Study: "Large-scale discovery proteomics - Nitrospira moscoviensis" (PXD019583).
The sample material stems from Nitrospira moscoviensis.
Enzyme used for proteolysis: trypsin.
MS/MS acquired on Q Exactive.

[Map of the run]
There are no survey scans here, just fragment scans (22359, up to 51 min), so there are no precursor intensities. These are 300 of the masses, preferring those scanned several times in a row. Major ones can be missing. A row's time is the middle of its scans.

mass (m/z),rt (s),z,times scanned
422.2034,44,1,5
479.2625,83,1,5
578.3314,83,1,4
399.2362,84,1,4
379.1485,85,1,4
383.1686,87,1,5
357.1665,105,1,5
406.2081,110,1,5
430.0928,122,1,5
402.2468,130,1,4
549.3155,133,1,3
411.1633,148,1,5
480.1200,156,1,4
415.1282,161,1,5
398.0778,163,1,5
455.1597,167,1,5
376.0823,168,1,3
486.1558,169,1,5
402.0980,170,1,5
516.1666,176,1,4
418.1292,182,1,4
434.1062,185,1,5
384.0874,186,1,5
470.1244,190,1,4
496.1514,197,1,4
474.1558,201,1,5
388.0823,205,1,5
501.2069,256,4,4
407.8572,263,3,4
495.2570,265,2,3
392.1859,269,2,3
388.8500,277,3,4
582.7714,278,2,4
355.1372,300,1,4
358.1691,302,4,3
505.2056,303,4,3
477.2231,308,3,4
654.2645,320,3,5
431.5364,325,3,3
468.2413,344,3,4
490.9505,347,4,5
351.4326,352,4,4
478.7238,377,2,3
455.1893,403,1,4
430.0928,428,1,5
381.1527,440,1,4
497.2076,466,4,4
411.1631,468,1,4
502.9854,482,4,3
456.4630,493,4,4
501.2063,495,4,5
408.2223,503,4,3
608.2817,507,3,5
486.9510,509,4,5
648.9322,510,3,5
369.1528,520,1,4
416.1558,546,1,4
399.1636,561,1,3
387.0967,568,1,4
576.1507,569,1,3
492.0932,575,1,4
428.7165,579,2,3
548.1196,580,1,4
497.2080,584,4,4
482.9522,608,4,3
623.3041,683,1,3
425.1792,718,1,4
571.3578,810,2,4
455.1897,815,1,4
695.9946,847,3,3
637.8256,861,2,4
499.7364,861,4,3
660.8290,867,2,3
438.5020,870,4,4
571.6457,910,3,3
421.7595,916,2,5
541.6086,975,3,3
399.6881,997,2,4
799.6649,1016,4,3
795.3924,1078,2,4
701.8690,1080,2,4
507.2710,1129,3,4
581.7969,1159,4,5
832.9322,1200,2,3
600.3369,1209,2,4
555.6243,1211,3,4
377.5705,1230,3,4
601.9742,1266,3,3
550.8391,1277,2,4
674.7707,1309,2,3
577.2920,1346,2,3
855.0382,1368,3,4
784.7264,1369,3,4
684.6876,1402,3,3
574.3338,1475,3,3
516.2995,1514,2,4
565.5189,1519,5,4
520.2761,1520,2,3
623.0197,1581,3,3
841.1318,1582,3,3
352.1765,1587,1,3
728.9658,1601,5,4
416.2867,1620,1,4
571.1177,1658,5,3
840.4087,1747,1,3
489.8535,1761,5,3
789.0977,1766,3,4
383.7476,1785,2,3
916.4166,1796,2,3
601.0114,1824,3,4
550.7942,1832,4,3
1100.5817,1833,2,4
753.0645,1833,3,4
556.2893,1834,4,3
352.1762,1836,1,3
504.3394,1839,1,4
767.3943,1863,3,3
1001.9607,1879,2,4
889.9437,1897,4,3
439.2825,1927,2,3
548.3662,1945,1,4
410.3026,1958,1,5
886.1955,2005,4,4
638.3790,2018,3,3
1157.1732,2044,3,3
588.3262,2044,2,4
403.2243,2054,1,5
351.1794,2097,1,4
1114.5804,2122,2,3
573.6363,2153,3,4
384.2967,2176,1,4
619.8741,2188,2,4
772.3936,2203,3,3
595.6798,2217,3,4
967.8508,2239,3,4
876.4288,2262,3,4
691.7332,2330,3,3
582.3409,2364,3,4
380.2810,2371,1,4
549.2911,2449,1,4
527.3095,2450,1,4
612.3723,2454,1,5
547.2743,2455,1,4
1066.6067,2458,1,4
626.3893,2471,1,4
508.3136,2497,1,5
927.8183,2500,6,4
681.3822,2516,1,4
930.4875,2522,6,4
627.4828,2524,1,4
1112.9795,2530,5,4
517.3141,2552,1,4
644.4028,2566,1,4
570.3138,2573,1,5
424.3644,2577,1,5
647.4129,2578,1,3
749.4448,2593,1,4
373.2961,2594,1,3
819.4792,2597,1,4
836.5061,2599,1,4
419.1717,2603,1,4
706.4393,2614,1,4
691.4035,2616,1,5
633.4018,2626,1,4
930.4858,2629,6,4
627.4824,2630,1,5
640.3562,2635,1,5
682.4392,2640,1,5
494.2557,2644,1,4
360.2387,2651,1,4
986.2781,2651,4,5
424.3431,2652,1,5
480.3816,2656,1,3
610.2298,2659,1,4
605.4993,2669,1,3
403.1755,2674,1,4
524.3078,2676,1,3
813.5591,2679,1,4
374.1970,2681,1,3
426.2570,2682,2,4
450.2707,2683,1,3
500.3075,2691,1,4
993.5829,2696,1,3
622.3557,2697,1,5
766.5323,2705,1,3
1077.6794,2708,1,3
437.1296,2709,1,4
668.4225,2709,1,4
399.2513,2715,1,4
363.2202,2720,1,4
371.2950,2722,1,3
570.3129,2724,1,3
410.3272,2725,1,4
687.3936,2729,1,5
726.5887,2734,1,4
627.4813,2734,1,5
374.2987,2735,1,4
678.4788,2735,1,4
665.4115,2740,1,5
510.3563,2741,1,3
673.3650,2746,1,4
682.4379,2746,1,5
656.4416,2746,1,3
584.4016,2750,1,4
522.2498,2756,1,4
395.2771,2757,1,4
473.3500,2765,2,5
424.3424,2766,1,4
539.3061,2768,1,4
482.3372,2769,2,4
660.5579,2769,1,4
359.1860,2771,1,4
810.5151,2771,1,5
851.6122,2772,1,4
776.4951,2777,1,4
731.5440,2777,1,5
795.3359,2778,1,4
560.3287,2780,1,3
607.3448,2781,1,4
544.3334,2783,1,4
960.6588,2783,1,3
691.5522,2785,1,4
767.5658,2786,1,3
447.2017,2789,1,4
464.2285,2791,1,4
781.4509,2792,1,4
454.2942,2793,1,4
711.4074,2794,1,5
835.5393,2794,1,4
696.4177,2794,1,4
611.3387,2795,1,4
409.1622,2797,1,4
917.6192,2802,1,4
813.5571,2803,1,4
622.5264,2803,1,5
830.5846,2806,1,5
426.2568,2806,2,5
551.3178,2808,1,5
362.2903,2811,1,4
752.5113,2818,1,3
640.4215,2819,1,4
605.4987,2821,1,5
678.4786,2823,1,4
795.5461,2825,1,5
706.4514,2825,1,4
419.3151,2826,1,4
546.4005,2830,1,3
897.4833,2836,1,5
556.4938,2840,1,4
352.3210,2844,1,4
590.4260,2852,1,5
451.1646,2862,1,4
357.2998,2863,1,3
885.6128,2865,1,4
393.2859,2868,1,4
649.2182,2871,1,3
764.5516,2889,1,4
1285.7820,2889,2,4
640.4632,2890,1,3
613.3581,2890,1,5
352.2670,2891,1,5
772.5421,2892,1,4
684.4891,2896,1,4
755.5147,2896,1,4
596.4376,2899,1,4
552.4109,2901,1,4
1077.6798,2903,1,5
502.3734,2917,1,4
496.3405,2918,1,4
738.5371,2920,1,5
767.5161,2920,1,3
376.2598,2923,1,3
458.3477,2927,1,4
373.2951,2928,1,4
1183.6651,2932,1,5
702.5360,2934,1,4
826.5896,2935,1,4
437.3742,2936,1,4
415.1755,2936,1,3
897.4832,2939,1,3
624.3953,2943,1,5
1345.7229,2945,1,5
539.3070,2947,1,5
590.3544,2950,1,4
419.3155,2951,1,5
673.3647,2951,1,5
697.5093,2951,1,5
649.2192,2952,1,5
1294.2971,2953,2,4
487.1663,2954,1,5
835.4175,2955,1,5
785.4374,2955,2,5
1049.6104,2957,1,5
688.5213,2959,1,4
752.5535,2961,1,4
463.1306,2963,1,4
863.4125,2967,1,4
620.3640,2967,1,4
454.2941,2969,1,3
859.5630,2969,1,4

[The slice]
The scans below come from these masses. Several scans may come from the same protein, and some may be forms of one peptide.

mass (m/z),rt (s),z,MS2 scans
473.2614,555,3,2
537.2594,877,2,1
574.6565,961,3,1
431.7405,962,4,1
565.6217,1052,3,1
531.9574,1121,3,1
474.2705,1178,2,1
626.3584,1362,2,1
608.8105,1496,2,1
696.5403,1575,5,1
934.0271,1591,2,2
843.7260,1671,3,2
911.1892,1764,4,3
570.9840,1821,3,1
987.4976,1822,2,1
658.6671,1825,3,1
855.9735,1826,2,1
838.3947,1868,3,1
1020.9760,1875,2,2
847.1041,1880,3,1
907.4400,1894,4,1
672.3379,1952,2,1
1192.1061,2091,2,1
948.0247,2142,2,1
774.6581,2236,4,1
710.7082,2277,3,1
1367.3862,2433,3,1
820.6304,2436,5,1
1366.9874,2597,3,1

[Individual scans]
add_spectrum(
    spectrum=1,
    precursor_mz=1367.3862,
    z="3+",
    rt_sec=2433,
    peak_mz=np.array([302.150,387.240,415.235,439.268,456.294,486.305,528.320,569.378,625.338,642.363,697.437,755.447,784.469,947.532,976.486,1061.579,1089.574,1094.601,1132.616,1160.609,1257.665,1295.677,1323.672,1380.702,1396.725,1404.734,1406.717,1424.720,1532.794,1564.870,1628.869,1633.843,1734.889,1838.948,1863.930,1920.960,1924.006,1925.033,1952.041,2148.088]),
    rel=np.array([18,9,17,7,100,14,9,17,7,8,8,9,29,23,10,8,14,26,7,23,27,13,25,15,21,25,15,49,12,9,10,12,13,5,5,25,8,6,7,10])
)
Best hit: RVPNTGSTYLAYTPGFLINLGETTQFYFYSQIPIAR via the M+1 peak
How sure: 90%
Matched peaks: int PGF = 302.150, int PGFL = 415.235, y4-NH3 = 439.268, y4 = 456.294, int PGFLI = 528.320, y5 = 569.378, b6 = 625.338, int PGFLIN = 642.363, y6 = 697.437, y7 = 784.469, y8 = 947.532, b9 = 976.486, a10 = 1061.579, b10 = 1089.574, y9 = 1094.601, a11 = 1132.616, b11 = 1160.609, y10 = 1257.665, a12 = 1295.677, b12 = 1323.672, a13 = 1396.725, y11 = 1404.734, b13-H2O = 1406.717, b13 = 1424.720, y12 = 1532.794, y13 = 1633.843, y14 = 1734.889, b17 = 1838.948, y15 = 1863.930, y16 = 1920.960, b18 = 1952.041, y18 = 2148.088

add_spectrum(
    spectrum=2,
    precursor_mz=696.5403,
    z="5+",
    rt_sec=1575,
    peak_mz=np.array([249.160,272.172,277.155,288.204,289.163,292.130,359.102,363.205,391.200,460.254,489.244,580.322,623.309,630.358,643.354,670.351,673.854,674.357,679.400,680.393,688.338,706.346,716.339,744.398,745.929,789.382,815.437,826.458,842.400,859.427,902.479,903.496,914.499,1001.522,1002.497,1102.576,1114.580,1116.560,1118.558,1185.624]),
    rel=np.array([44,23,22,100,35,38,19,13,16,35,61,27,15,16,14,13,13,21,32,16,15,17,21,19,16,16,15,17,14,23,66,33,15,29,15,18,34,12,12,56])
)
Best hit: RKHNHTDGLGEEGPN(+0.98)GEGKPVNFFDNGIGDIR via the M+1 peak
How sure: 60%
Also possible: RKHNHTDGLGEEGPNGEGKPVN(+0.98)FFDNGIGDIR via the M+1 peak (15%); RKHNHTDGLGEEGPNGEGKPVNFFDNGIGDIR via the M+2 peak (10%)
Matched peaks, taking the likeliest candidate: y2 = 288.204, y4 = 460.254, b11++ = 623.309, y6 = 630.358, b13++ = 716.339, y7 = 744.398, y8-NH3 = 842.400, y8 = 859.427, b10 = 1116.560

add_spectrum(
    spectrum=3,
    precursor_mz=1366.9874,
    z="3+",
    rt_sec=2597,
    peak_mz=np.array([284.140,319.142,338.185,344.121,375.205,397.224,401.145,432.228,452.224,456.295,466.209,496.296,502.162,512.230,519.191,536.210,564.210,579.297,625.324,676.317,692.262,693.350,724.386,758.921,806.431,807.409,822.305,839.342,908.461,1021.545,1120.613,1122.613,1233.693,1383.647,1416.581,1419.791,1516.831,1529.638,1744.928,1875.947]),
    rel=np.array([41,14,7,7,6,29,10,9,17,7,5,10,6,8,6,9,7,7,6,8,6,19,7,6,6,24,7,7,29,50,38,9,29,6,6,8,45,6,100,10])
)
Best hit: NNDGYQFGDEYLLNFGFNLMPMPWLVLTNQLNYR via the M+2 peak
How sure: 65%
Also possible: NNDGYQFGDEYLLN(+0.98)FGFNLMPMPWLVLTNQLNYR via the M+1 peak (15%); NNDGYQFGDEYLLNFGFN(+0.98)LMPMPWLVLTNQLNYR via the M+1 peak (15%)
Matched peaks, taking the likeliest candidate: int PW = 284.140, int NFG = 319.142, y2 = 338.185, b3 = 344.121, int LNF = 375.205, int PWL = 397.224, b4 = 401.145, int LNFG = 432.228, y3 = 452.224, int NFGF = 466.209, int PWLV = 496.296, int PMPW = 512.230, a5 = 536.210, b5 = 564.210, b6 = 692.262, int PMPWLV = 724.386, y12++ = 758.921, y6 = 807.409, b7-NH3 = 822.305, b7 = 839.342, y7 = 908.461, y8 = 1021.545, y9 = 1120.613, y10 = 1233.693, b12 = 1416.581, y11 = 1419.791, y12 = 1516.831, b13 = 1529.638, y14 = 1744.928, y15 = 1875.947

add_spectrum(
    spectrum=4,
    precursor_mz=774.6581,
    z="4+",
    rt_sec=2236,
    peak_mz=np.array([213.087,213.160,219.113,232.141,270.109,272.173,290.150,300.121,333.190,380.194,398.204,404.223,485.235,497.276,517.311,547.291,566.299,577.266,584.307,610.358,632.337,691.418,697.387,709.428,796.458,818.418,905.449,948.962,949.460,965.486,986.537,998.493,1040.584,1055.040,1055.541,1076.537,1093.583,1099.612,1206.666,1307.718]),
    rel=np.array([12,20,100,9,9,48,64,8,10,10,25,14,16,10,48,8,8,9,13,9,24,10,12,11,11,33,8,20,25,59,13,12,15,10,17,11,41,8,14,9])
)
Best hit: no confident match

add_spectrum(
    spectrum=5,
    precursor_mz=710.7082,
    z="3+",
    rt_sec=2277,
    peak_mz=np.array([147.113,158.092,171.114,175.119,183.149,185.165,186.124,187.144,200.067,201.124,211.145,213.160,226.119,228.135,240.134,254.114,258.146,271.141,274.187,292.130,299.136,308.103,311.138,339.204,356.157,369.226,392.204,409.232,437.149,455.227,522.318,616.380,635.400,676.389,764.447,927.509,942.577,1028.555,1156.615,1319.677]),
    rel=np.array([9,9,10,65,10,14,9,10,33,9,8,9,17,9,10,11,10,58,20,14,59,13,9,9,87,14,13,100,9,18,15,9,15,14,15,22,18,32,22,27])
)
Best hit: (+27.99)-GNVGVIGSVYQTYELIPHR
How sure: 90%
Matched peaks: y1-NH3 = 158.092, int IG = 171.114, y1 = 175.119, int IP-CO = 183.149, int VI-CO = 185.165, b2 = 200.067, int IP = 211.145, int VI = 213.160, int IGS-H2O = 240.134, int IGS = 258.146, a3 = 271.141, int YQ = 292.130, b3 = 299.136, b4 = 356.157, y3-NH3 = 392.204, y3 = 409.232, b5 = 455.227, y4 = 522.318, y5 = 635.400, y6 = 764.447, y7 = 927.509, y8 = 1028.555, y9 = 1156.615, y10 = 1319.677

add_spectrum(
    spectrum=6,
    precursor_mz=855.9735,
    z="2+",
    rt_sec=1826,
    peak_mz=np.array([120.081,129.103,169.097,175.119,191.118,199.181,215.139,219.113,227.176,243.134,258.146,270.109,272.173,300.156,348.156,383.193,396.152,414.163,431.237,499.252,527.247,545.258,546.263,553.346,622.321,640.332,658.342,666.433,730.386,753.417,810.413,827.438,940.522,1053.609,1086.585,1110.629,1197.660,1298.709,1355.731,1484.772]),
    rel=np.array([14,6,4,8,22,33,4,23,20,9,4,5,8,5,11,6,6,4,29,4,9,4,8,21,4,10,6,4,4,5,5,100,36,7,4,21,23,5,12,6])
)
Best hit: LLEGTSGIIPAIDQAGR
How sure: 99%
Matched peaks: int PA = 169.097, y1 = 175.119, a2 = 199.181, int LE-CO = 215.139, b2 = 227.176, int LE = 243.134, int SGI = 258.146, int LEG = 300.156, y4 = 431.237, y5 = 546.263, b7-H2O = 640.332, b7 = 658.342, y7 = 730.386, b8-H2O = 753.417, y8-NH3 = 810.413, y8 = 827.438, y9 = 940.522, y10 = 1053.609, y11 = 1110.629, y12 = 1197.660, y13 = 1298.709, y14 = 1355.731, y15 = 1484.772

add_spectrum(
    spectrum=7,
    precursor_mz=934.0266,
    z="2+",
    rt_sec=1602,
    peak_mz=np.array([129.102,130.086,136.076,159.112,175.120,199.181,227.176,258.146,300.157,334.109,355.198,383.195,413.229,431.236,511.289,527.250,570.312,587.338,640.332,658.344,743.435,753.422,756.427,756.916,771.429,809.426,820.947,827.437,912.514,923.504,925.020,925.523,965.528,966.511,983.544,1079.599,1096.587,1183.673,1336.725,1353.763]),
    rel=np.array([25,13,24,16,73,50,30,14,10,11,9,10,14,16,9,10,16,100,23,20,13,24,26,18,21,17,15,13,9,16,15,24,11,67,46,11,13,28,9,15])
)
Relative to scan 6, this peptide measures about 156.11 Da heavier. Recurring here: that scan's b2, b7 and y1. Shifted by that mass: that scan's y4 to 587.338 (y5 here), y8 to 983.544 (y9 here), y12 to 1353.763 (y13 here).
Best hit: LLEGTSGIIPAIDQAGRR
How sure: 90%
Matched peaks: y1 = 175.120, a2 = 199.181, b2 = 227.176, int SGI = 258.146, int LEG = 300.157, int QAGR = 413.229, y5-NH3 = 570.312, y5 = 587.338, b7-H2O = 640.332, b7 = 658.344, a8 = 743.435, b8-H2O = 753.422, y15++ = 756.427, b8 = 771.429, y16++ = 820.947, prec-H2O++ = 925.020, prec-NH3++ = 925.523, y9-H2O = 965.528, y9-NH3 = 966.511, y9 = 983.544, y10-NH3 = 1079.599, y13-NH3 = 1336.725, y13 = 1353.763

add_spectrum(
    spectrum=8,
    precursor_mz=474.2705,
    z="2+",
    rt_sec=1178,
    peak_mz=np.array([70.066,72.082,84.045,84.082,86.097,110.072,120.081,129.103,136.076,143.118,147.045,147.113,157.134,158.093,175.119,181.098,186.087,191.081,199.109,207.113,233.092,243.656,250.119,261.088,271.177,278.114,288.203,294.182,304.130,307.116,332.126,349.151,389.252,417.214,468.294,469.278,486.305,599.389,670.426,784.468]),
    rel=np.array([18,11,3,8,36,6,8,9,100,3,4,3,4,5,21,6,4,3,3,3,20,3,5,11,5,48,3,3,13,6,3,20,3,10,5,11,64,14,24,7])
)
Best hit: YNALPTLR
How sure: 99%
Matched peaks: imm(P) = 70.066, imm(L/I) = 86.097, imm(Y) = 136.076, y1-NH3 = 158.093, y1 = 175.119, int PT-H2O = 181.098, int NA = 186.087, int PT = 199.109, y4++ = 243.656, a2 = 250.119, b2-NH3 = 261.088, y2-NH3 = 271.177, b2 = 278.114, y2 = 288.203, b3-NH3 = 332.126, b3 = 349.151, y3 = 389.252, y4-H2O = 468.294, y4-NH3 = 469.278, y4 = 486.305, y5 = 599.389, y6 = 670.426, y7 = 784.468

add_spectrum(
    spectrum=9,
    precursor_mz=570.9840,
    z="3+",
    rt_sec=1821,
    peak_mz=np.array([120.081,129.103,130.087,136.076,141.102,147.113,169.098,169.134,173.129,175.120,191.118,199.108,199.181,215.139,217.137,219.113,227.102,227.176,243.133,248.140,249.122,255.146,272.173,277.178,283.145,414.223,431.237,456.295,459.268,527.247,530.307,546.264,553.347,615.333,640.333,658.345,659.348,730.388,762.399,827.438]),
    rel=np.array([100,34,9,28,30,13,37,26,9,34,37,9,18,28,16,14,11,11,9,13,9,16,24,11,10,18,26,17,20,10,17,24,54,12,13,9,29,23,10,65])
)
Same neutral mass as scan 6, at another charge and at about the same time. Shared peaks include that scan's b2, b7, y1, y4, y5, y7 and y8.
Best hit: LLEGTSGIIPAIDQAGR
How sure: 99%
Matched peaks: y1 = 175.120, a2 = 199.181, b2 = 227.176, y8++ = 414.223, y4 = 431.237, y5 = 546.264, b7-H2O = 640.333, b7 = 658.345, y6 = 659.348, y7 = 730.388, y8 = 827.438

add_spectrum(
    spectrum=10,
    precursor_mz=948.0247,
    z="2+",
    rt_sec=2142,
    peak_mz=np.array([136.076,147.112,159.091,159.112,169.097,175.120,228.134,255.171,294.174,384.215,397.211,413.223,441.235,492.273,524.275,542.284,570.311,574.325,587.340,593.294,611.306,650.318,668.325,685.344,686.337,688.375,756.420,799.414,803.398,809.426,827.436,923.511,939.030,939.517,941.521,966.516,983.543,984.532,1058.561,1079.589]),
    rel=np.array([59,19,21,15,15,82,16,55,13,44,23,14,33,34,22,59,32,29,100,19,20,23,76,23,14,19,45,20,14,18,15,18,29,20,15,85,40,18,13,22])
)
Relative to scan 7, the neutral mass is about 28.00 Da heavier. The peaks in common include scan 7's y1, y5, y9 and y15++. Shifted by that mass: scan 7's b2 to 255.171, b7 to 686.337, b8 to 799.414.
Best hit: (+27.99)-LLEGTSGIIPAIDQAGRR
How sure: 90%
Matched peaks: int PA = 169.097, y1 = 175.120, b2 = 255.171, b3 = 384.215, int PAID = 397.211, b4 = 441.235, y9++ = 492.273, b5-H2O = 524.275, b5 = 542.284, y5-NH3 = 570.311, y5 = 587.340, b6-H2O = 611.306, b7-H2O = 668.325, y6-NH3 = 685.344, b7 = 686.337, y15++ = 756.420, b8 = 799.414, prec-NH3++ = 939.517, y9-NH3 = 966.516, y9 = 983.543, y10-NH3 = 1079.589

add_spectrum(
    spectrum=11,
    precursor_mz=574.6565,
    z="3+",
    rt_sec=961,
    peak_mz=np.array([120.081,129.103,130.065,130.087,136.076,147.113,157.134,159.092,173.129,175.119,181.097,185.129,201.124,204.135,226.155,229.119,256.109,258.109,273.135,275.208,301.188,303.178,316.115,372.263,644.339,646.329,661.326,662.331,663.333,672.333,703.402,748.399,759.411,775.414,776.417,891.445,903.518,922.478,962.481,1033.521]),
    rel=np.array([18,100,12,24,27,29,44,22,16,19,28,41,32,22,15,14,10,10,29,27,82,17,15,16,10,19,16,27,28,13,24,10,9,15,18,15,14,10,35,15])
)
Best hit: KFVASGGTASLDEAIKK
How sure: 90%
Matched peaks: imm(F) = 120.081, y1-H2O = 129.103, y1-NH3 = 130.087, y1 = 147.113, y2 = 275.208, y6 = 703.402, b8 = 748.399, y8 = 903.518

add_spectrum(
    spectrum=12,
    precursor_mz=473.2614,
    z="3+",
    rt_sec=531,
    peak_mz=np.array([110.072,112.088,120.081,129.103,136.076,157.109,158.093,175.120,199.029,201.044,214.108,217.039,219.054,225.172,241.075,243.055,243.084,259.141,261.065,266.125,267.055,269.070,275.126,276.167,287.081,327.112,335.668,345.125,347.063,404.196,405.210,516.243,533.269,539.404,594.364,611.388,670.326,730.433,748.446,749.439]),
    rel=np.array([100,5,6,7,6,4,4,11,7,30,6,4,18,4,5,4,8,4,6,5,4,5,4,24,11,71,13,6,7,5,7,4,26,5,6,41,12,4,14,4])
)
Best hit: RLILDHHQETR
How sure: 99%
Matched peaks: imm(H) = 110.072, imm(R-NH3) = 112.088, y1-H2O = 157.109, y1-NH3 = 158.093, y1 = 175.120, y2-NH3 = 259.141, int HQ = 266.125, int HH = 275.126, y2 = 276.167, y5++ = 335.668, y6++ = 404.196, y3 = 405.210, y4-NH3 = 516.243, y4 = 533.269, b5-NH3 = 594.364, b5 = 611.388, y5 = 670.326, b6-H2O = 730.433, b6 = 748.446

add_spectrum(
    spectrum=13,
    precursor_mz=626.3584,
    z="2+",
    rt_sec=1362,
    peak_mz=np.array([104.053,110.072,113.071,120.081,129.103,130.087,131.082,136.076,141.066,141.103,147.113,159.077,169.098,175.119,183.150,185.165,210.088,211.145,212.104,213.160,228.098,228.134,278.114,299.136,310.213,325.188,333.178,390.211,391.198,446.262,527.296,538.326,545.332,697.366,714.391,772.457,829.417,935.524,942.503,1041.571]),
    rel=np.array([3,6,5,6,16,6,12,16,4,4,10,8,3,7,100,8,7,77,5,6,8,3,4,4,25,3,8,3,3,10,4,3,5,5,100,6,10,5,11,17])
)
Best hit: PIVLDPNITNR
How sure: 99%
Matched peaks: y1 = 175.119, a2 = 183.150, int IV-CO = 185.165, b2 = 211.145, int PN = 212.104, int IV = 213.160, int NI = 228.134, b3 = 310.213, int PNI = 325.188, y3 = 390.211, b5 = 538.326, y6-NH3 = 697.366, y6 = 714.391, y7 = 829.417, y8 = 942.503, y9 = 1041.571

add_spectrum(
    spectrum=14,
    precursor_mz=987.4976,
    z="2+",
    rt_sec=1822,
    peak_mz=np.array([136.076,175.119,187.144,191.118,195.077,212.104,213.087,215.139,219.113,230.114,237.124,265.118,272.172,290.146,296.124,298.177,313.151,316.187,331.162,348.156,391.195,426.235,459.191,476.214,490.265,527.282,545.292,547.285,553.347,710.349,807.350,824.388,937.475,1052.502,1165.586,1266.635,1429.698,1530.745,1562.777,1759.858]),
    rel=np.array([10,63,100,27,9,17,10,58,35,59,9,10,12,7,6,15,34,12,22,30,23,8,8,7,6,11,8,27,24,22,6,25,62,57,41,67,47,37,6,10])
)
Best hit: TITQTYTLDLNYGVTDR
How sure: 99%
Matched peaks: imm(Y) = 136.076, y1 = 175.119, a2 = 187.144, int TQ-H2O = 212.104, b2 = 215.139, int TQ = 230.114, int TY-CO = 237.124, int TY = 265.118, y2 = 290.146, b3-H2O = 298.177, int TQT-H2O = 313.151, b3 = 316.187, int TQT = 331.162, y3 = 391.195, b4-H2O = 426.235, y4 = 490.265, b5-H2O = 527.282, b5 = 545.292, y5 = 547.285, y6 = 710.349, y7 = 824.388, y8 = 937.475, y9 = 1052.502, y10 = 1165.586, y11 = 1266.635, y12 = 1429.698, y13 = 1530.745, y15 = 1759.858

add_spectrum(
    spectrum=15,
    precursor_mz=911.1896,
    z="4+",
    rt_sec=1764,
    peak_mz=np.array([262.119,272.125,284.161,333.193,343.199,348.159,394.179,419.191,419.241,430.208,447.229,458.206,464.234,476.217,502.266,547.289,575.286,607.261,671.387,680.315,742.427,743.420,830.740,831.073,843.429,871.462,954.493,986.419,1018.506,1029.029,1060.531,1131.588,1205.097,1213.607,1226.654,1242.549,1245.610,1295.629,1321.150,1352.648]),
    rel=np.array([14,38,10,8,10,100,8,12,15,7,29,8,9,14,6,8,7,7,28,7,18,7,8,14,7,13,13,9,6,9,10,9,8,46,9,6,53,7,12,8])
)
Best hit: SM(+15.99)LVMGFGVDVPTGDTNERDSTGKIM(+15.99)EAPTQLGR
How sure: 90%
Matched peaks: int GFG = 262.119, int GVD = 272.125, b3-CH4SO = 284.161, int TQL = 343.199, b3 = 348.159, int FGVD = 419.191, b4 = 447.229, y14+++ = 502.266, y6 = 671.387, y7 = 742.427, y23+++ = 830.740, y23+++ M+1 = 831.073, y8 = 871.462, y9 = 1018.506, y19++ = 1060.531, y10 = 1131.588, y23-CH4SO++ = 1213.607, y23++ = 1245.610, y25++ = 1352.648

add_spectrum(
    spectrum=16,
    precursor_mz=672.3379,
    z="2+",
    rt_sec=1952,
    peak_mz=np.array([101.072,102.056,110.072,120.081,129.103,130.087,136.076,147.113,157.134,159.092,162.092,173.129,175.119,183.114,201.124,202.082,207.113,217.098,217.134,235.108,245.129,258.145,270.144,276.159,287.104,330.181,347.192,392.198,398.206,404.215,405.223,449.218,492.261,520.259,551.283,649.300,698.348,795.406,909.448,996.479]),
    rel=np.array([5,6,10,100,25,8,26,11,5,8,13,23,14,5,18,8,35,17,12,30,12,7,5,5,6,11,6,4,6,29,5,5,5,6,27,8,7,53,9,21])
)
Best hit: FSISNPFFGAEK
How sure: 99%
Matched peaks: imm(E) = 102.056, imm(F) = 120.081, y1-H2O = 129.103, y1-NH3 = 130.087, y1 = 147.113, int SI-CO = 173.129, int SI-H2O = 183.114, int SI = 201.124, int SN = 202.082, a2 = 207.113, b2-H2O = 217.098, int PF-CO = 217.134, b2 = 235.108, int PF = 245.129, y2-H2O = 258.145, y2 = 276.159, b3-H2O = 330.181, y3 = 347.192, int PFF = 392.198, y7++ = 398.206, y4 = 404.215, int PFFG = 449.218, int PFFGA = 520.259, y5 = 551.283, int PFFGAE = 649.300, y6 = 698.348, y7 = 795.406, y8 = 909.448, y9 = 996.479

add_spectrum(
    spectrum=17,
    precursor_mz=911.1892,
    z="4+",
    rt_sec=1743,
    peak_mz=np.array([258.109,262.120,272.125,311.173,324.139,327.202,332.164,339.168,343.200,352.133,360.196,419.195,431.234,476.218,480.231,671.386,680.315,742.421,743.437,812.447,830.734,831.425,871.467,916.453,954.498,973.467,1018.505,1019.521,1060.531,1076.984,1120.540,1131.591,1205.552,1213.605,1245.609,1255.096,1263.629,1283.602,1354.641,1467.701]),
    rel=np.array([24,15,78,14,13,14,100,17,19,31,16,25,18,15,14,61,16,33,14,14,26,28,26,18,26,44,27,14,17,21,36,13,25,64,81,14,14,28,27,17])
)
The same precursor as scan 15 and at about the same time. A modification may sit on another residue here, which would move the fragments between the two sites. Recurring here: scan 15's y6, y7, y8, y9, y10, y19++, y23++ and y23+++.
Best hit: SMLVM(+15.99)GFGVDVPTGDTNERDSTGKIM(+15.99)EAPTQLGR
How sure: 90%
Matched peaks: int GFG = 262.120, int GVD = 272.125, b3 = 332.164, int TQL = 343.200, int M(+15.99)GF = 352.133, int LVM(+15.99) = 360.196, int FGVD = 419.195, b4 = 431.234, y6 = 671.386, y7 = 742.421, y23+++ = 830.734, y8 = 871.467, y9-CH4SO = 954.498, y9 = 1018.505, y19++ = 1060.531, y10 = 1131.591, y23-CH4SO++ = 1213.605, y23++ = 1245.609

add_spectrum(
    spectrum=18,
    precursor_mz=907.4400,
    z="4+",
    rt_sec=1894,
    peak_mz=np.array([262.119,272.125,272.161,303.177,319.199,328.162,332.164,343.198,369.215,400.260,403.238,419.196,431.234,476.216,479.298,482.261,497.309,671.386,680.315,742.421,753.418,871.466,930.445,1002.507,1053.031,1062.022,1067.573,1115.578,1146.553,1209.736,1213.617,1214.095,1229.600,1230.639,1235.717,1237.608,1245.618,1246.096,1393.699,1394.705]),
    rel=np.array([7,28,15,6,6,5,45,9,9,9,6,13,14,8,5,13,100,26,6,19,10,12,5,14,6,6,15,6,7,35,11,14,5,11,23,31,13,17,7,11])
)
Best hit: SMLVM(+15.99)GFGVDVPTGDTNERDSTGKIMEAPTQLGR via the M+1 peak
How sure: 55%
Matched peaks: int GFG = 262.119, int GVD = 272.125, b3 = 332.164, int TQL = 343.198, int TGKI = 400.260, a4 = 403.238, int FGVD = 419.196, b4 = 431.234, y6 = 671.386, y7 = 742.421, y8 = 871.466, y9 = 1002.507, y23++ = 1237.608

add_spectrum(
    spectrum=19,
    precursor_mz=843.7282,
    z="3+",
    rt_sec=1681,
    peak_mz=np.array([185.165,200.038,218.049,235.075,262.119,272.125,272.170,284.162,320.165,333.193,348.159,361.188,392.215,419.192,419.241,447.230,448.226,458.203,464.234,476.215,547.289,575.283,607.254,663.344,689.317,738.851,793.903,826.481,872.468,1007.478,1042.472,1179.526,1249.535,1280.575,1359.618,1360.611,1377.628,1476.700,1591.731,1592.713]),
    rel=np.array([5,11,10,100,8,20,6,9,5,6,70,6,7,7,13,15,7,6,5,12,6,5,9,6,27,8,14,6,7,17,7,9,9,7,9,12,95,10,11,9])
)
Compared with scan 15, this peptide measures about 1112.57 Da lighter. The peaks in common include that scan's b3 and b4. Moved by the same mass, divided by the ion's charge: scan 15's y23++ to 689.317 (y13++ here).
Best hit: SM(+15.99)LVMGFGVDVPTGDTNERDSTGK
How sure: 90%
Matched peaks: b2 = 235.075, int GFG = 262.119, int GVD = 272.125, b3-CH4SO = 284.162, a3 = 320.165, b3 = 348.159, int GFGV = 361.188, y4 = 392.215, int FGVD = 419.192, b4 = 447.230, y6 = 663.344, y13++ = 689.317, y14++ = 738.851, y9 = 1007.478, y11 = 1179.526, y12 = 1280.575, y13-H2O = 1359.618, y13-NH3 = 1360.611, y13 = 1377.628, y14 = 1476.700, y15 = 1591.731

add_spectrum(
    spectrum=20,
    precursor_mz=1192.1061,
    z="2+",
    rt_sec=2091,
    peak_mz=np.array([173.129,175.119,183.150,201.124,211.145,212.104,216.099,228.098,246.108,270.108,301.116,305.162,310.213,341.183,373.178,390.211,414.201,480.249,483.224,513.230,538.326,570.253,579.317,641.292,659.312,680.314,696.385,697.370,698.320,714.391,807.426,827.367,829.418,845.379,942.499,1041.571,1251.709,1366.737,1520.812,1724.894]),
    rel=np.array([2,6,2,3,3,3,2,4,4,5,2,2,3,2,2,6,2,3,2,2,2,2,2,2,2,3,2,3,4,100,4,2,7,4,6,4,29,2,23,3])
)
Relative to scan 13, this peptide measures about 1131.50 Da heavier. The peaks in common include scan 13's y1, y3, y6, y7, y8 and y9.
Best hit: SASLGDGAGFPGDPIVLDPNITNR
How sure: 90%
Matched peaks: int SL-CO = 173.129, y1 = 175.119, int PI-CO = 183.150, int SL = 201.124, int PI = 211.145, int PN = 212.104, int TN = 216.099, b3-H2O = 228.098, b3 = 246.108, int PGD = 270.108, int GDGA = 301.116, int PIV = 310.213, b4-H2O = 341.183, y3 = 390.211, int PGDPI = 480.249, b6-H2O = 513.230, int PIVLD = 538.326, b7-H2O = 570.253, int PGDPIV = 579.317, b8-H2O = 641.292, y6-H2O = 696.385, y6-NH3 = 697.370, y6 = 714.391, y7 = 829.418, b10-H2O = 845.379, y8 = 942.499, y9 = 1041.571, y11 = 1251.709, y12 = 1366.737, y14 = 1520.812, y16 = 1724.894

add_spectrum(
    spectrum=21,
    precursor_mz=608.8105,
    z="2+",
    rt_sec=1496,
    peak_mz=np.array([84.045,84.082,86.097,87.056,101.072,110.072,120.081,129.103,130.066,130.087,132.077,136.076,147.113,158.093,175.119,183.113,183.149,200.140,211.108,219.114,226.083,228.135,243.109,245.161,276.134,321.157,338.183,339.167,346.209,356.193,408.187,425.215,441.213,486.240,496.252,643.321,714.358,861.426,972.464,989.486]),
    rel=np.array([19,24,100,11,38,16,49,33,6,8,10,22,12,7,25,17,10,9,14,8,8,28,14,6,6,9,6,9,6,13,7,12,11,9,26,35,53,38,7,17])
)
Best hit: LNQFAFASYR
How sure: 99%
Matched peaks: imm(Q-NH3) = 84.045, imm(L/I) = 86.097, imm(N) = 87.056, imm(Q) = 101.072, imm(F) = 120.081, imm(Y) = 136.076, y1-NH3 = 158.093, y1 = 175.119, a2 = 200.140, b2-NH3 = 211.108, int FA = 219.114, b2 = 228.135, int NQ = 243.109, int QF = 276.134, y2-NH3 = 321.157, y2 = 338.183, b3-NH3 = 339.167, b3 = 356.193, y3-NH3 = 408.187, y3 = 425.215, b4-NH3 = 486.240, y4 = 496.252, y5 = 643.321, y6 = 714.358, y7 = 861.426, y8-NH3 = 972.464, y8 = 989.486

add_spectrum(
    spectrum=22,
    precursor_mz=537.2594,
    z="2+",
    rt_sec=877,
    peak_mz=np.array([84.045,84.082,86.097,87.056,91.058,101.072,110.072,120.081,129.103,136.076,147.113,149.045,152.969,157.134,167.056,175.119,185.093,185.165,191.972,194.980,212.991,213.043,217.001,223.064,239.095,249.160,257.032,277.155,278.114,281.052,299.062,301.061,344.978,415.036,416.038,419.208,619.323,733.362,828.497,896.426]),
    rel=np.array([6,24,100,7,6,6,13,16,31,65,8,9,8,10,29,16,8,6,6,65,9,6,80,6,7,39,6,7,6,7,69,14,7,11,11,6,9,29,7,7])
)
Best hit: unassigned

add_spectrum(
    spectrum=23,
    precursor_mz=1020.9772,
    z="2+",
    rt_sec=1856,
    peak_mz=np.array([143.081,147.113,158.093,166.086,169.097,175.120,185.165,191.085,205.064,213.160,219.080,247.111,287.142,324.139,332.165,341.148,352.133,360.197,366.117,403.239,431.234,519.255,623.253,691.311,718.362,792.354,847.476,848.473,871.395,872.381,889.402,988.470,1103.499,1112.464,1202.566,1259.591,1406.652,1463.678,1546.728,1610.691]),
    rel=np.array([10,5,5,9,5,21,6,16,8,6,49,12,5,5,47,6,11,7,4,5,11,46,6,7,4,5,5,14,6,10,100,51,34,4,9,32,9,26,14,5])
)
Relative to scan 19, the neutral mass is about 488.22 Da lighter. Moved by the same mass: that scan's y6 to 175.120 (y1 here), y9 to 519.255 (y4 here), y12 to 792.354 (y7 here), y13 to 889.402 (y8 here), y14 to 988.470 (y9 here).
Best hit: SMLVM(+15.99)GFGVDVPTGDTNER
How sure: 99%
Matched peaks: y1-NH3 = 158.093, y1 = 175.120, int LV-CO = 185.165, a2 = 191.085, int M(+15.99)G = 205.064, int LV = 213.160, b2 = 219.080, int VM(+15.99) = 247.111, b3 = 332.165, int M(+15.99)GF = 352.133, int LVM(+15.99) = 360.197, a4 = 403.239, b4 = 431.234, y4 = 519.255, b7-CH4SO = 718.362, y7 = 792.354, y8-H2O = 871.395, y8-NH3 = 872.381, y8 = 889.402, y9 = 988.470, y10 = 1103.499, y11 = 1202.566, y12 = 1259.591, y13 = 1406.652, y14 = 1463.678

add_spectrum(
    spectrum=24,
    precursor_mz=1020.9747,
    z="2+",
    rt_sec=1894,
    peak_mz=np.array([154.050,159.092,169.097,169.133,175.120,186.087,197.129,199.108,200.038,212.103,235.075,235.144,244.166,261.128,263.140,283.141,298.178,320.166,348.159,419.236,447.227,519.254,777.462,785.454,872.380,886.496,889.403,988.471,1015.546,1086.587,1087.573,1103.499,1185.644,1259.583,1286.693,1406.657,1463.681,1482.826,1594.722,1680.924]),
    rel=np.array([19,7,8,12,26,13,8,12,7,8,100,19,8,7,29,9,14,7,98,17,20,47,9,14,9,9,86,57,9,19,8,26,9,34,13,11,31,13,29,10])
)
Same precursor as scan 23. A modification may sit on another residue here, which would move the fragments between the two sites. Shared peaks include scan 23's y1, y4, y8, y9, y10, y12, y13 and y14.
Best hit: SM(+15.99)LVMGFGVDVPTGDTNER
How sure: 99%
Matched peaks: int VP-CO = 169.133, y1 = 175.120, int VP = 197.129, int PT = 199.108, b2 = 235.075, int M(+15.99)L = 261.128, int VPT = 298.178, a3 = 320.166, b3 = 348.159, a4 = 419.236, b4 = 447.227, y4 = 519.254, y8-NH3 = 872.380, y8 = 889.403, y9 = 988.471, y10 = 1103.499, y12 = 1259.583, y13 = 1406.657, y14 = 1463.681, y15 = 1594.722

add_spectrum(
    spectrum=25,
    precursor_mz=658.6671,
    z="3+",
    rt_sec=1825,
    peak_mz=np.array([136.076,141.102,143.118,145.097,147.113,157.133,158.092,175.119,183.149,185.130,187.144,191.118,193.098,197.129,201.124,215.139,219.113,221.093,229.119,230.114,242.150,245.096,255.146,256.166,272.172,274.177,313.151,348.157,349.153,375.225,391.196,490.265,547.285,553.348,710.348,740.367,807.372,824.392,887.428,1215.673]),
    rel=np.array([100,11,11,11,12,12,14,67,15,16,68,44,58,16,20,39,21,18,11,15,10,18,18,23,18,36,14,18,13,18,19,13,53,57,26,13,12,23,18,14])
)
The same neutral mass as scan 14, in a different charge state and at about the same time. Recurring here: scan 14's b2, y1, y3, y4, y5, y6 and y7.
Best hit: TITQTYTLDLNYGVTDR
How sure: 90%
Matched peaks: imm(Y) = 136.076, y1-NH3 = 158.092, y1 = 175.119, a2 = 187.144, int YG-CO = 193.098, b2-H2O = 197.129, int VT = 201.124, b2 = 215.139, int YG = 221.093, int LD = 229.119, int TQ = 230.114, y3 = 391.196, y4 = 490.265, y5 = 547.285, y6 = 710.348, y7-NH3 = 807.372, y7 = 824.392

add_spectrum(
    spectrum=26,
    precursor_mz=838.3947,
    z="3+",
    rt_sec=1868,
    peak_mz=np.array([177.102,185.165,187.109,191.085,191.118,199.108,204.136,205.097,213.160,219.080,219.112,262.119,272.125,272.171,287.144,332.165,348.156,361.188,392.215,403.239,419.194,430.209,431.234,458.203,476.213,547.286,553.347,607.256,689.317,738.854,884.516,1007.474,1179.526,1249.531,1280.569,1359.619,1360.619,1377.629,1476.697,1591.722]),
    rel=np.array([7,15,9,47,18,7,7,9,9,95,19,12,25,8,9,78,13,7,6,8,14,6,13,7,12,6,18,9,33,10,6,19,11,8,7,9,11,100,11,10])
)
Compared with scan 19, this peptide measures about 16.00 Da lighter. Shared peaks include scan 19's y9, y11, y12, y13, y13++, y14, y14++ and y15. Moved by the same mass: scan 19's b2 to 219.080, b3 to 332.165, b4 to 431.234.
Best hit: SMLVMGFGVDVPTGDTNERDSTGK
How sure: 90%
Matched peaks: int GF-CO = 177.102, int LV-CO = 185.165, y2-NH3 = 187.109, a2 = 191.085, int PT = 199.108, y2 = 204.136, int GF = 205.097, int LV = 213.160, b2 = 219.080, int GFG = 262.119, int GVD = 272.125, b3 = 332.165, int GFGV = 361.188, y4 = 392.215, a4 = 403.239, int FGVD = 419.194, b4 = 431.234, y13++ = 689.317, y14++ = 738.854, y9 = 1007.474, y11 = 1179.526, y12 = 1280.569, y13-H2O = 1359.619, y13-H2O M+1 = 1360.619, y13 = 1377.629, y14 = 1476.697, y15 = 1591.722

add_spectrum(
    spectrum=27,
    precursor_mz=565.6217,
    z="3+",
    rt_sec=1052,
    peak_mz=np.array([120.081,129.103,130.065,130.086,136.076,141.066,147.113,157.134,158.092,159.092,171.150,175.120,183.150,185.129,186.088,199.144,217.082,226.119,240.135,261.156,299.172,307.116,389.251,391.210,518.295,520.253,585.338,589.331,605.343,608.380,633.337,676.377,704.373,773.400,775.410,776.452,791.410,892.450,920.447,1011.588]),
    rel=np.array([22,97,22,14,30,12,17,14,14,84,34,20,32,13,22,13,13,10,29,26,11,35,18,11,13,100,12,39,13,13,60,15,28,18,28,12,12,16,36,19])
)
Best hit: RAYEIASEWAEKNK
How sure: 99%
Matched peaks: y1-H2O = 129.103, y1-NH3 = 130.086, imm(Y) = 136.076, y1 = 147.113, int IA-CO = 157.134, imm(W) = 159.092, int IA = 185.129, int SE = 217.082, y2 = 261.156, y3 = 389.251, b3 = 391.210, y4 = 518.295, b4 = 520.253, y5 = 589.331, a5 = 605.343, b5 = 633.337, a6 = 676.377, b6 = 704.373, b7-H2O = 773.400, y6 = 775.410, b7 = 791.410, a8 = 892.450, b8 = 920.447

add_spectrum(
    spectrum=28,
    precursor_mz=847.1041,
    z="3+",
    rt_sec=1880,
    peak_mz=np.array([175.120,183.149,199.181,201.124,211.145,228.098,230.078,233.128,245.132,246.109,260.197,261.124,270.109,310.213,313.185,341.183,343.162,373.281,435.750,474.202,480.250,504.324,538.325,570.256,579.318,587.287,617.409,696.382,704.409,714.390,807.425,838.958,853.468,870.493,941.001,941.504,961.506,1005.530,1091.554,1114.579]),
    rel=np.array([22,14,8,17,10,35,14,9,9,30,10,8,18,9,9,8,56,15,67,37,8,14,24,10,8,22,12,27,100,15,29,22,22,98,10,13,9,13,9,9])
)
Against scan 20, this peptide measures about 156.09 Da heavier. The peaks in common include that scan's b3 and y1. Moved by the same mass: scan 20's y6 to 870.493 (y7 here).
Best hit: SASLGDGAGFPGDPIVLDPNITNRR
How sure: 90%
Matched peaks: y1 = 175.120, int PI-CO = 183.149, int SL = 201.124, int PI = 211.145, b3-H2O = 228.098, int GDG = 230.078, b3 = 246.109, int PGD = 270.109, int PIV = 310.213, b4-H2O = 341.183, int LGDG = 343.162, y7++ = 435.750, int PGDPI = 480.250, int PIVLD = 538.325, b7-H2O = 570.256, int PGDPIV = 579.318, int PNITNR = 696.382, y12++ = 704.409, y15++ = 838.958, y7-NH3 = 853.468, y7 = 870.493, y17++ = 941.001, y17++ M+1 = 941.504

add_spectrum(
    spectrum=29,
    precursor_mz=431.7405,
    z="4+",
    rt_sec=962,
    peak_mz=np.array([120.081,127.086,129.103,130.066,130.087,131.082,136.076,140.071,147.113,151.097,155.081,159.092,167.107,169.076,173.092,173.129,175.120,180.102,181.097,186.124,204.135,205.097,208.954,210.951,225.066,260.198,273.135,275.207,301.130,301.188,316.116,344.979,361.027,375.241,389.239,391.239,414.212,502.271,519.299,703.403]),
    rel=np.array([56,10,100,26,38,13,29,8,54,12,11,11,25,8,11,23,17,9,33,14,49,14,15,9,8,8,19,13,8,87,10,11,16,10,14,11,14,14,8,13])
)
Best hit: KFVASGGTASLDEAIKK via the M+2 peak
How sure: 45%
Matched peaks: imm(F) = 120.081, y1-H2O = 129.103, y1-NH3 = 130.087, y1 = 147.113, y2 = 275.207, int DEA = 316.116, b3 = 375.241, y6 = 703.403

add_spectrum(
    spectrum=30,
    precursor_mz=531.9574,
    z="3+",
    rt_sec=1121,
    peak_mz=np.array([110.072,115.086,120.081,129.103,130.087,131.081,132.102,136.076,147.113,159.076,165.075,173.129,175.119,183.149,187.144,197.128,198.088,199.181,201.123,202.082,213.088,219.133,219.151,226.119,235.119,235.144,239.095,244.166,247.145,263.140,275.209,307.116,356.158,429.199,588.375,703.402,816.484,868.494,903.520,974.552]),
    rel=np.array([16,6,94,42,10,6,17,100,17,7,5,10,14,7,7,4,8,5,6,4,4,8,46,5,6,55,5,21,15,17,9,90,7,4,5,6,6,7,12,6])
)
Relative to scan 11, this peptide measures about 128.10 Da lighter. Recurring here: that scan's y1, y2, y6 and y8.
Best hit: FVASGGTASLDEAIKK
How sure: 99%
Matched peaks: imm(F) = 120.081, y1-H2O = 129.103, y1-NH3 = 130.087, y1 = 147.113, int SGG = 202.082, a2 = 219.151, b2 = 247.145, y2 = 275.209, int LDEA = 429.199, y5 = 588.375, y6 = 703.402, y7 = 816.484, y8 = 903.520, y9 = 974.552

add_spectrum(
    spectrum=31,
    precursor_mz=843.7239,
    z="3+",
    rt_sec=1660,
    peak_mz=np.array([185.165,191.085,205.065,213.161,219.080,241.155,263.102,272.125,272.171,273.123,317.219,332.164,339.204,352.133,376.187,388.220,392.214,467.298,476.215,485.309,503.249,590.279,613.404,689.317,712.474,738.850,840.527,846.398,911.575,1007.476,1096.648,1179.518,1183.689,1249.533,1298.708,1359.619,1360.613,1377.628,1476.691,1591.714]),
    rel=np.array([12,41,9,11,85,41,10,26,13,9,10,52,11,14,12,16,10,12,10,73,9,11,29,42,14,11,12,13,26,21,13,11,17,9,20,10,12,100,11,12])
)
Same precursor as scan 19 and at about the same time. A modification may sit on another residue here, which would move the fragments between the two sites. Shared peaks include scan 19's y4, y9, y11, y13, y13++, y14, y14++ and y15.
Best hit: SMLVM(+15.99)GFGVDVPTGDTNERDSTGK
How sure: 90%
Matched peaks: int LV-CO = 185.165, a2 = 191.085, int M(+15.99)G = 205.065, int LV = 213.161, b2 = 219.080, int GVD = 272.125, b3 = 332.164, int M(+15.99)GF = 352.133, y4 = 392.214, y13++ = 689.317, y14++ = 738.850, y9 = 1007.476, y11 = 1179.518, y13-H2O = 1359.619, y13-H2O M+1 = 1360.613, y13 = 1377.628, y14 = 1476.691, y15 = 1591.714

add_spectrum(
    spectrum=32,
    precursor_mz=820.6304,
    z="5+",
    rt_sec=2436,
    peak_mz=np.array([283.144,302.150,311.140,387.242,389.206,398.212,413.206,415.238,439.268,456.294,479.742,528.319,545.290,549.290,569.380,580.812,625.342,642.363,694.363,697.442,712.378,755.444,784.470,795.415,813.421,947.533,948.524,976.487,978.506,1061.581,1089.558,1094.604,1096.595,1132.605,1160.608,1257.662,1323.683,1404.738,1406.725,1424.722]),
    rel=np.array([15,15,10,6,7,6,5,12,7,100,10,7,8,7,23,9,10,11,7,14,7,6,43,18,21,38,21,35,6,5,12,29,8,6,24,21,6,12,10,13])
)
Best hit: RVPNTGSTYLAYTPGFLINLGETTQFYFYSQIPIAR
How sure: 90%
Matched peaks: int FY-CO = 283.144, int PGF = 302.150, int FY = 311.140, b8-H2O++ = 398.212, int PGFL = 415.238, y4-NH3 = 439.268, y4 = 456.294, b9-H2O++ = 479.742, int PGFLI = 528.319, b10++ = 545.290, y5 = 569.380, b11++ = 580.812, b6 = 625.342, int PGFLIN = 642.363, b7-H2O = 694.363, y6 = 697.442, b7 = 712.378, y7 = 784.470, b8-H2O = 795.415, b8 = 813.421, y8 = 947.533, b9 = 976.487, y9 = 1094.604, b11 = 1160.608, y10 = 1257.662, b12 = 1323.683, y11 = 1404.738, b13-H2O = 1406.725, b13 = 1424.722

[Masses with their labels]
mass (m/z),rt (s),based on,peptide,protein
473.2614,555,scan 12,RLILDHHQETR,Transporter (A0A0K2GAS0)
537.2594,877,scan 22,not assigned,-
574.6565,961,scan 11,KFVASGGTASLDEAIKK,porC
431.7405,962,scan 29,KFVASGGTASLDEAIKK via the M+2 peak (only a guess),"porC, if the peptide is right"
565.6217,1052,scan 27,RAYEIASEWAEKNK,porC
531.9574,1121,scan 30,FVASGGTASLDEAIKK,porC
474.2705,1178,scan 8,YNALPTLR,Transporter (A0A0K2GAS0)
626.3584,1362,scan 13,PIVLDPNITNR,Transporter (A0A0K2GAS0)
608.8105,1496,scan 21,LNQFAFASYR,Transporter (A0A0K2GAS0)
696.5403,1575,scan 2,RKHNHTDGLGEEGPN(+0.98)GEGKPVNFFDNGIGDIR via the M+1 peak (uncertain),Transporter (A0A0K2GAS0)
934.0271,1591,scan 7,LLEGTSGIIPAIDQAGRR,Transporter (A0A0K2GAS0)
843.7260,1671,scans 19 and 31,SM(+15.99)LVMGFGVDVPTGDTNERDSTGK,Transporter (A0A0K2GAS0)
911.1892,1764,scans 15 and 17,SM(+15.99)LVMGFGVDVPTGDTNERDSTGKIM(+15.99)EAPTQLGR,Transporter (A0A0K2GAS0)
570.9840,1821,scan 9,LLEGTSGIIPAIDQAGR,Transporter (A0A0K2GAS0)
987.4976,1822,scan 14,TITQTYTLDLNYGVTDR,Transporter (A0A0K2GAS0)
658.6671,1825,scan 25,TITQTYTLDLNYGVTDR,Transporter (A0A0K2GAS0)
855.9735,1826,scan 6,LLEGTSGIIPAIDQAGR,Transporter (A0A0K2GAS0)
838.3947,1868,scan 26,SMLVMGFGVDVPTGDTNERDSTGK,Transporter (A0A0K2GAS0)
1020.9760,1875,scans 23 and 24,SMLVM(+15.99)GFGVDVPTGDTNER,Transporter (A0A0K2GAS0)
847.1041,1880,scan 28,SASLGDGAGFPGDPIVLDPNITNRR,Transporter (A0A0K2GAS0)
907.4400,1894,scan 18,SMLVM(+15.99)GFGVDVPTGDTNERDSTGKIMEAPTQLGR via the M+1 peak (uncertain),"Transporter (A0A0K2GAS0), if the peptide is right"
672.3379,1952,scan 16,FSISNPFFGAEK,porC
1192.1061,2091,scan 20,SASLGDGAGFPGDPIVLDPNITNR,Transporter (A0A0K2GAS0)
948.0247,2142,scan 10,(+27.99)-LLEGTSGIIPAIDQAGRR,Transporter (A0A0K2GAS0)
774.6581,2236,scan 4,not assigned,-
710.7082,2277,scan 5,(+27.99)-GNVGVIGSVYQTYELIPHR,Transporter (A0A0K2GAS0)
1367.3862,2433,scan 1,RVPNTGSTYLAYTPGFLINLGETTQFYFYSQIPIAR via the M+1 peak,Transporter (A0A0K2GAS0)
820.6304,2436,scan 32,RVPNTGSTYLAYTPGFLINLGETTQFYFYSQIPIAR,Transporter (A0A0K2GAS0)
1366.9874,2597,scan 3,NNDGYQFGDEYLLNFGFNLMPMPWLVLTNQLNYR via the M+2 peak (uncertain),Transporter (A0A0K2GAS0)

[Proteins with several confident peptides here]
- Scans 1, 2, 3, 5, 6, 7, 8, 9, 10, 12, 13, 14, 15, 17, 19, 20, 21, 23, 24, 25, 26, 28, 31 and 32: 16 peptides of Transporter (NITMOv2_1616, A0A0K2GAS0). These scans cover residues 63-107, 119-150, 155-225, 230-263 and 277-336 of its 361 residues. Scan 18 may belong here too.
- Scans 11, 16, 27 and 30: 4 peptides of Pyruvate:ferredoxin oxidoreductase gamma subunit (porC, A0A0K2G9G6). These scans cover residues 35-46, 176-192 and 210-223 of its 235 residues. Scan 29 may belong here too.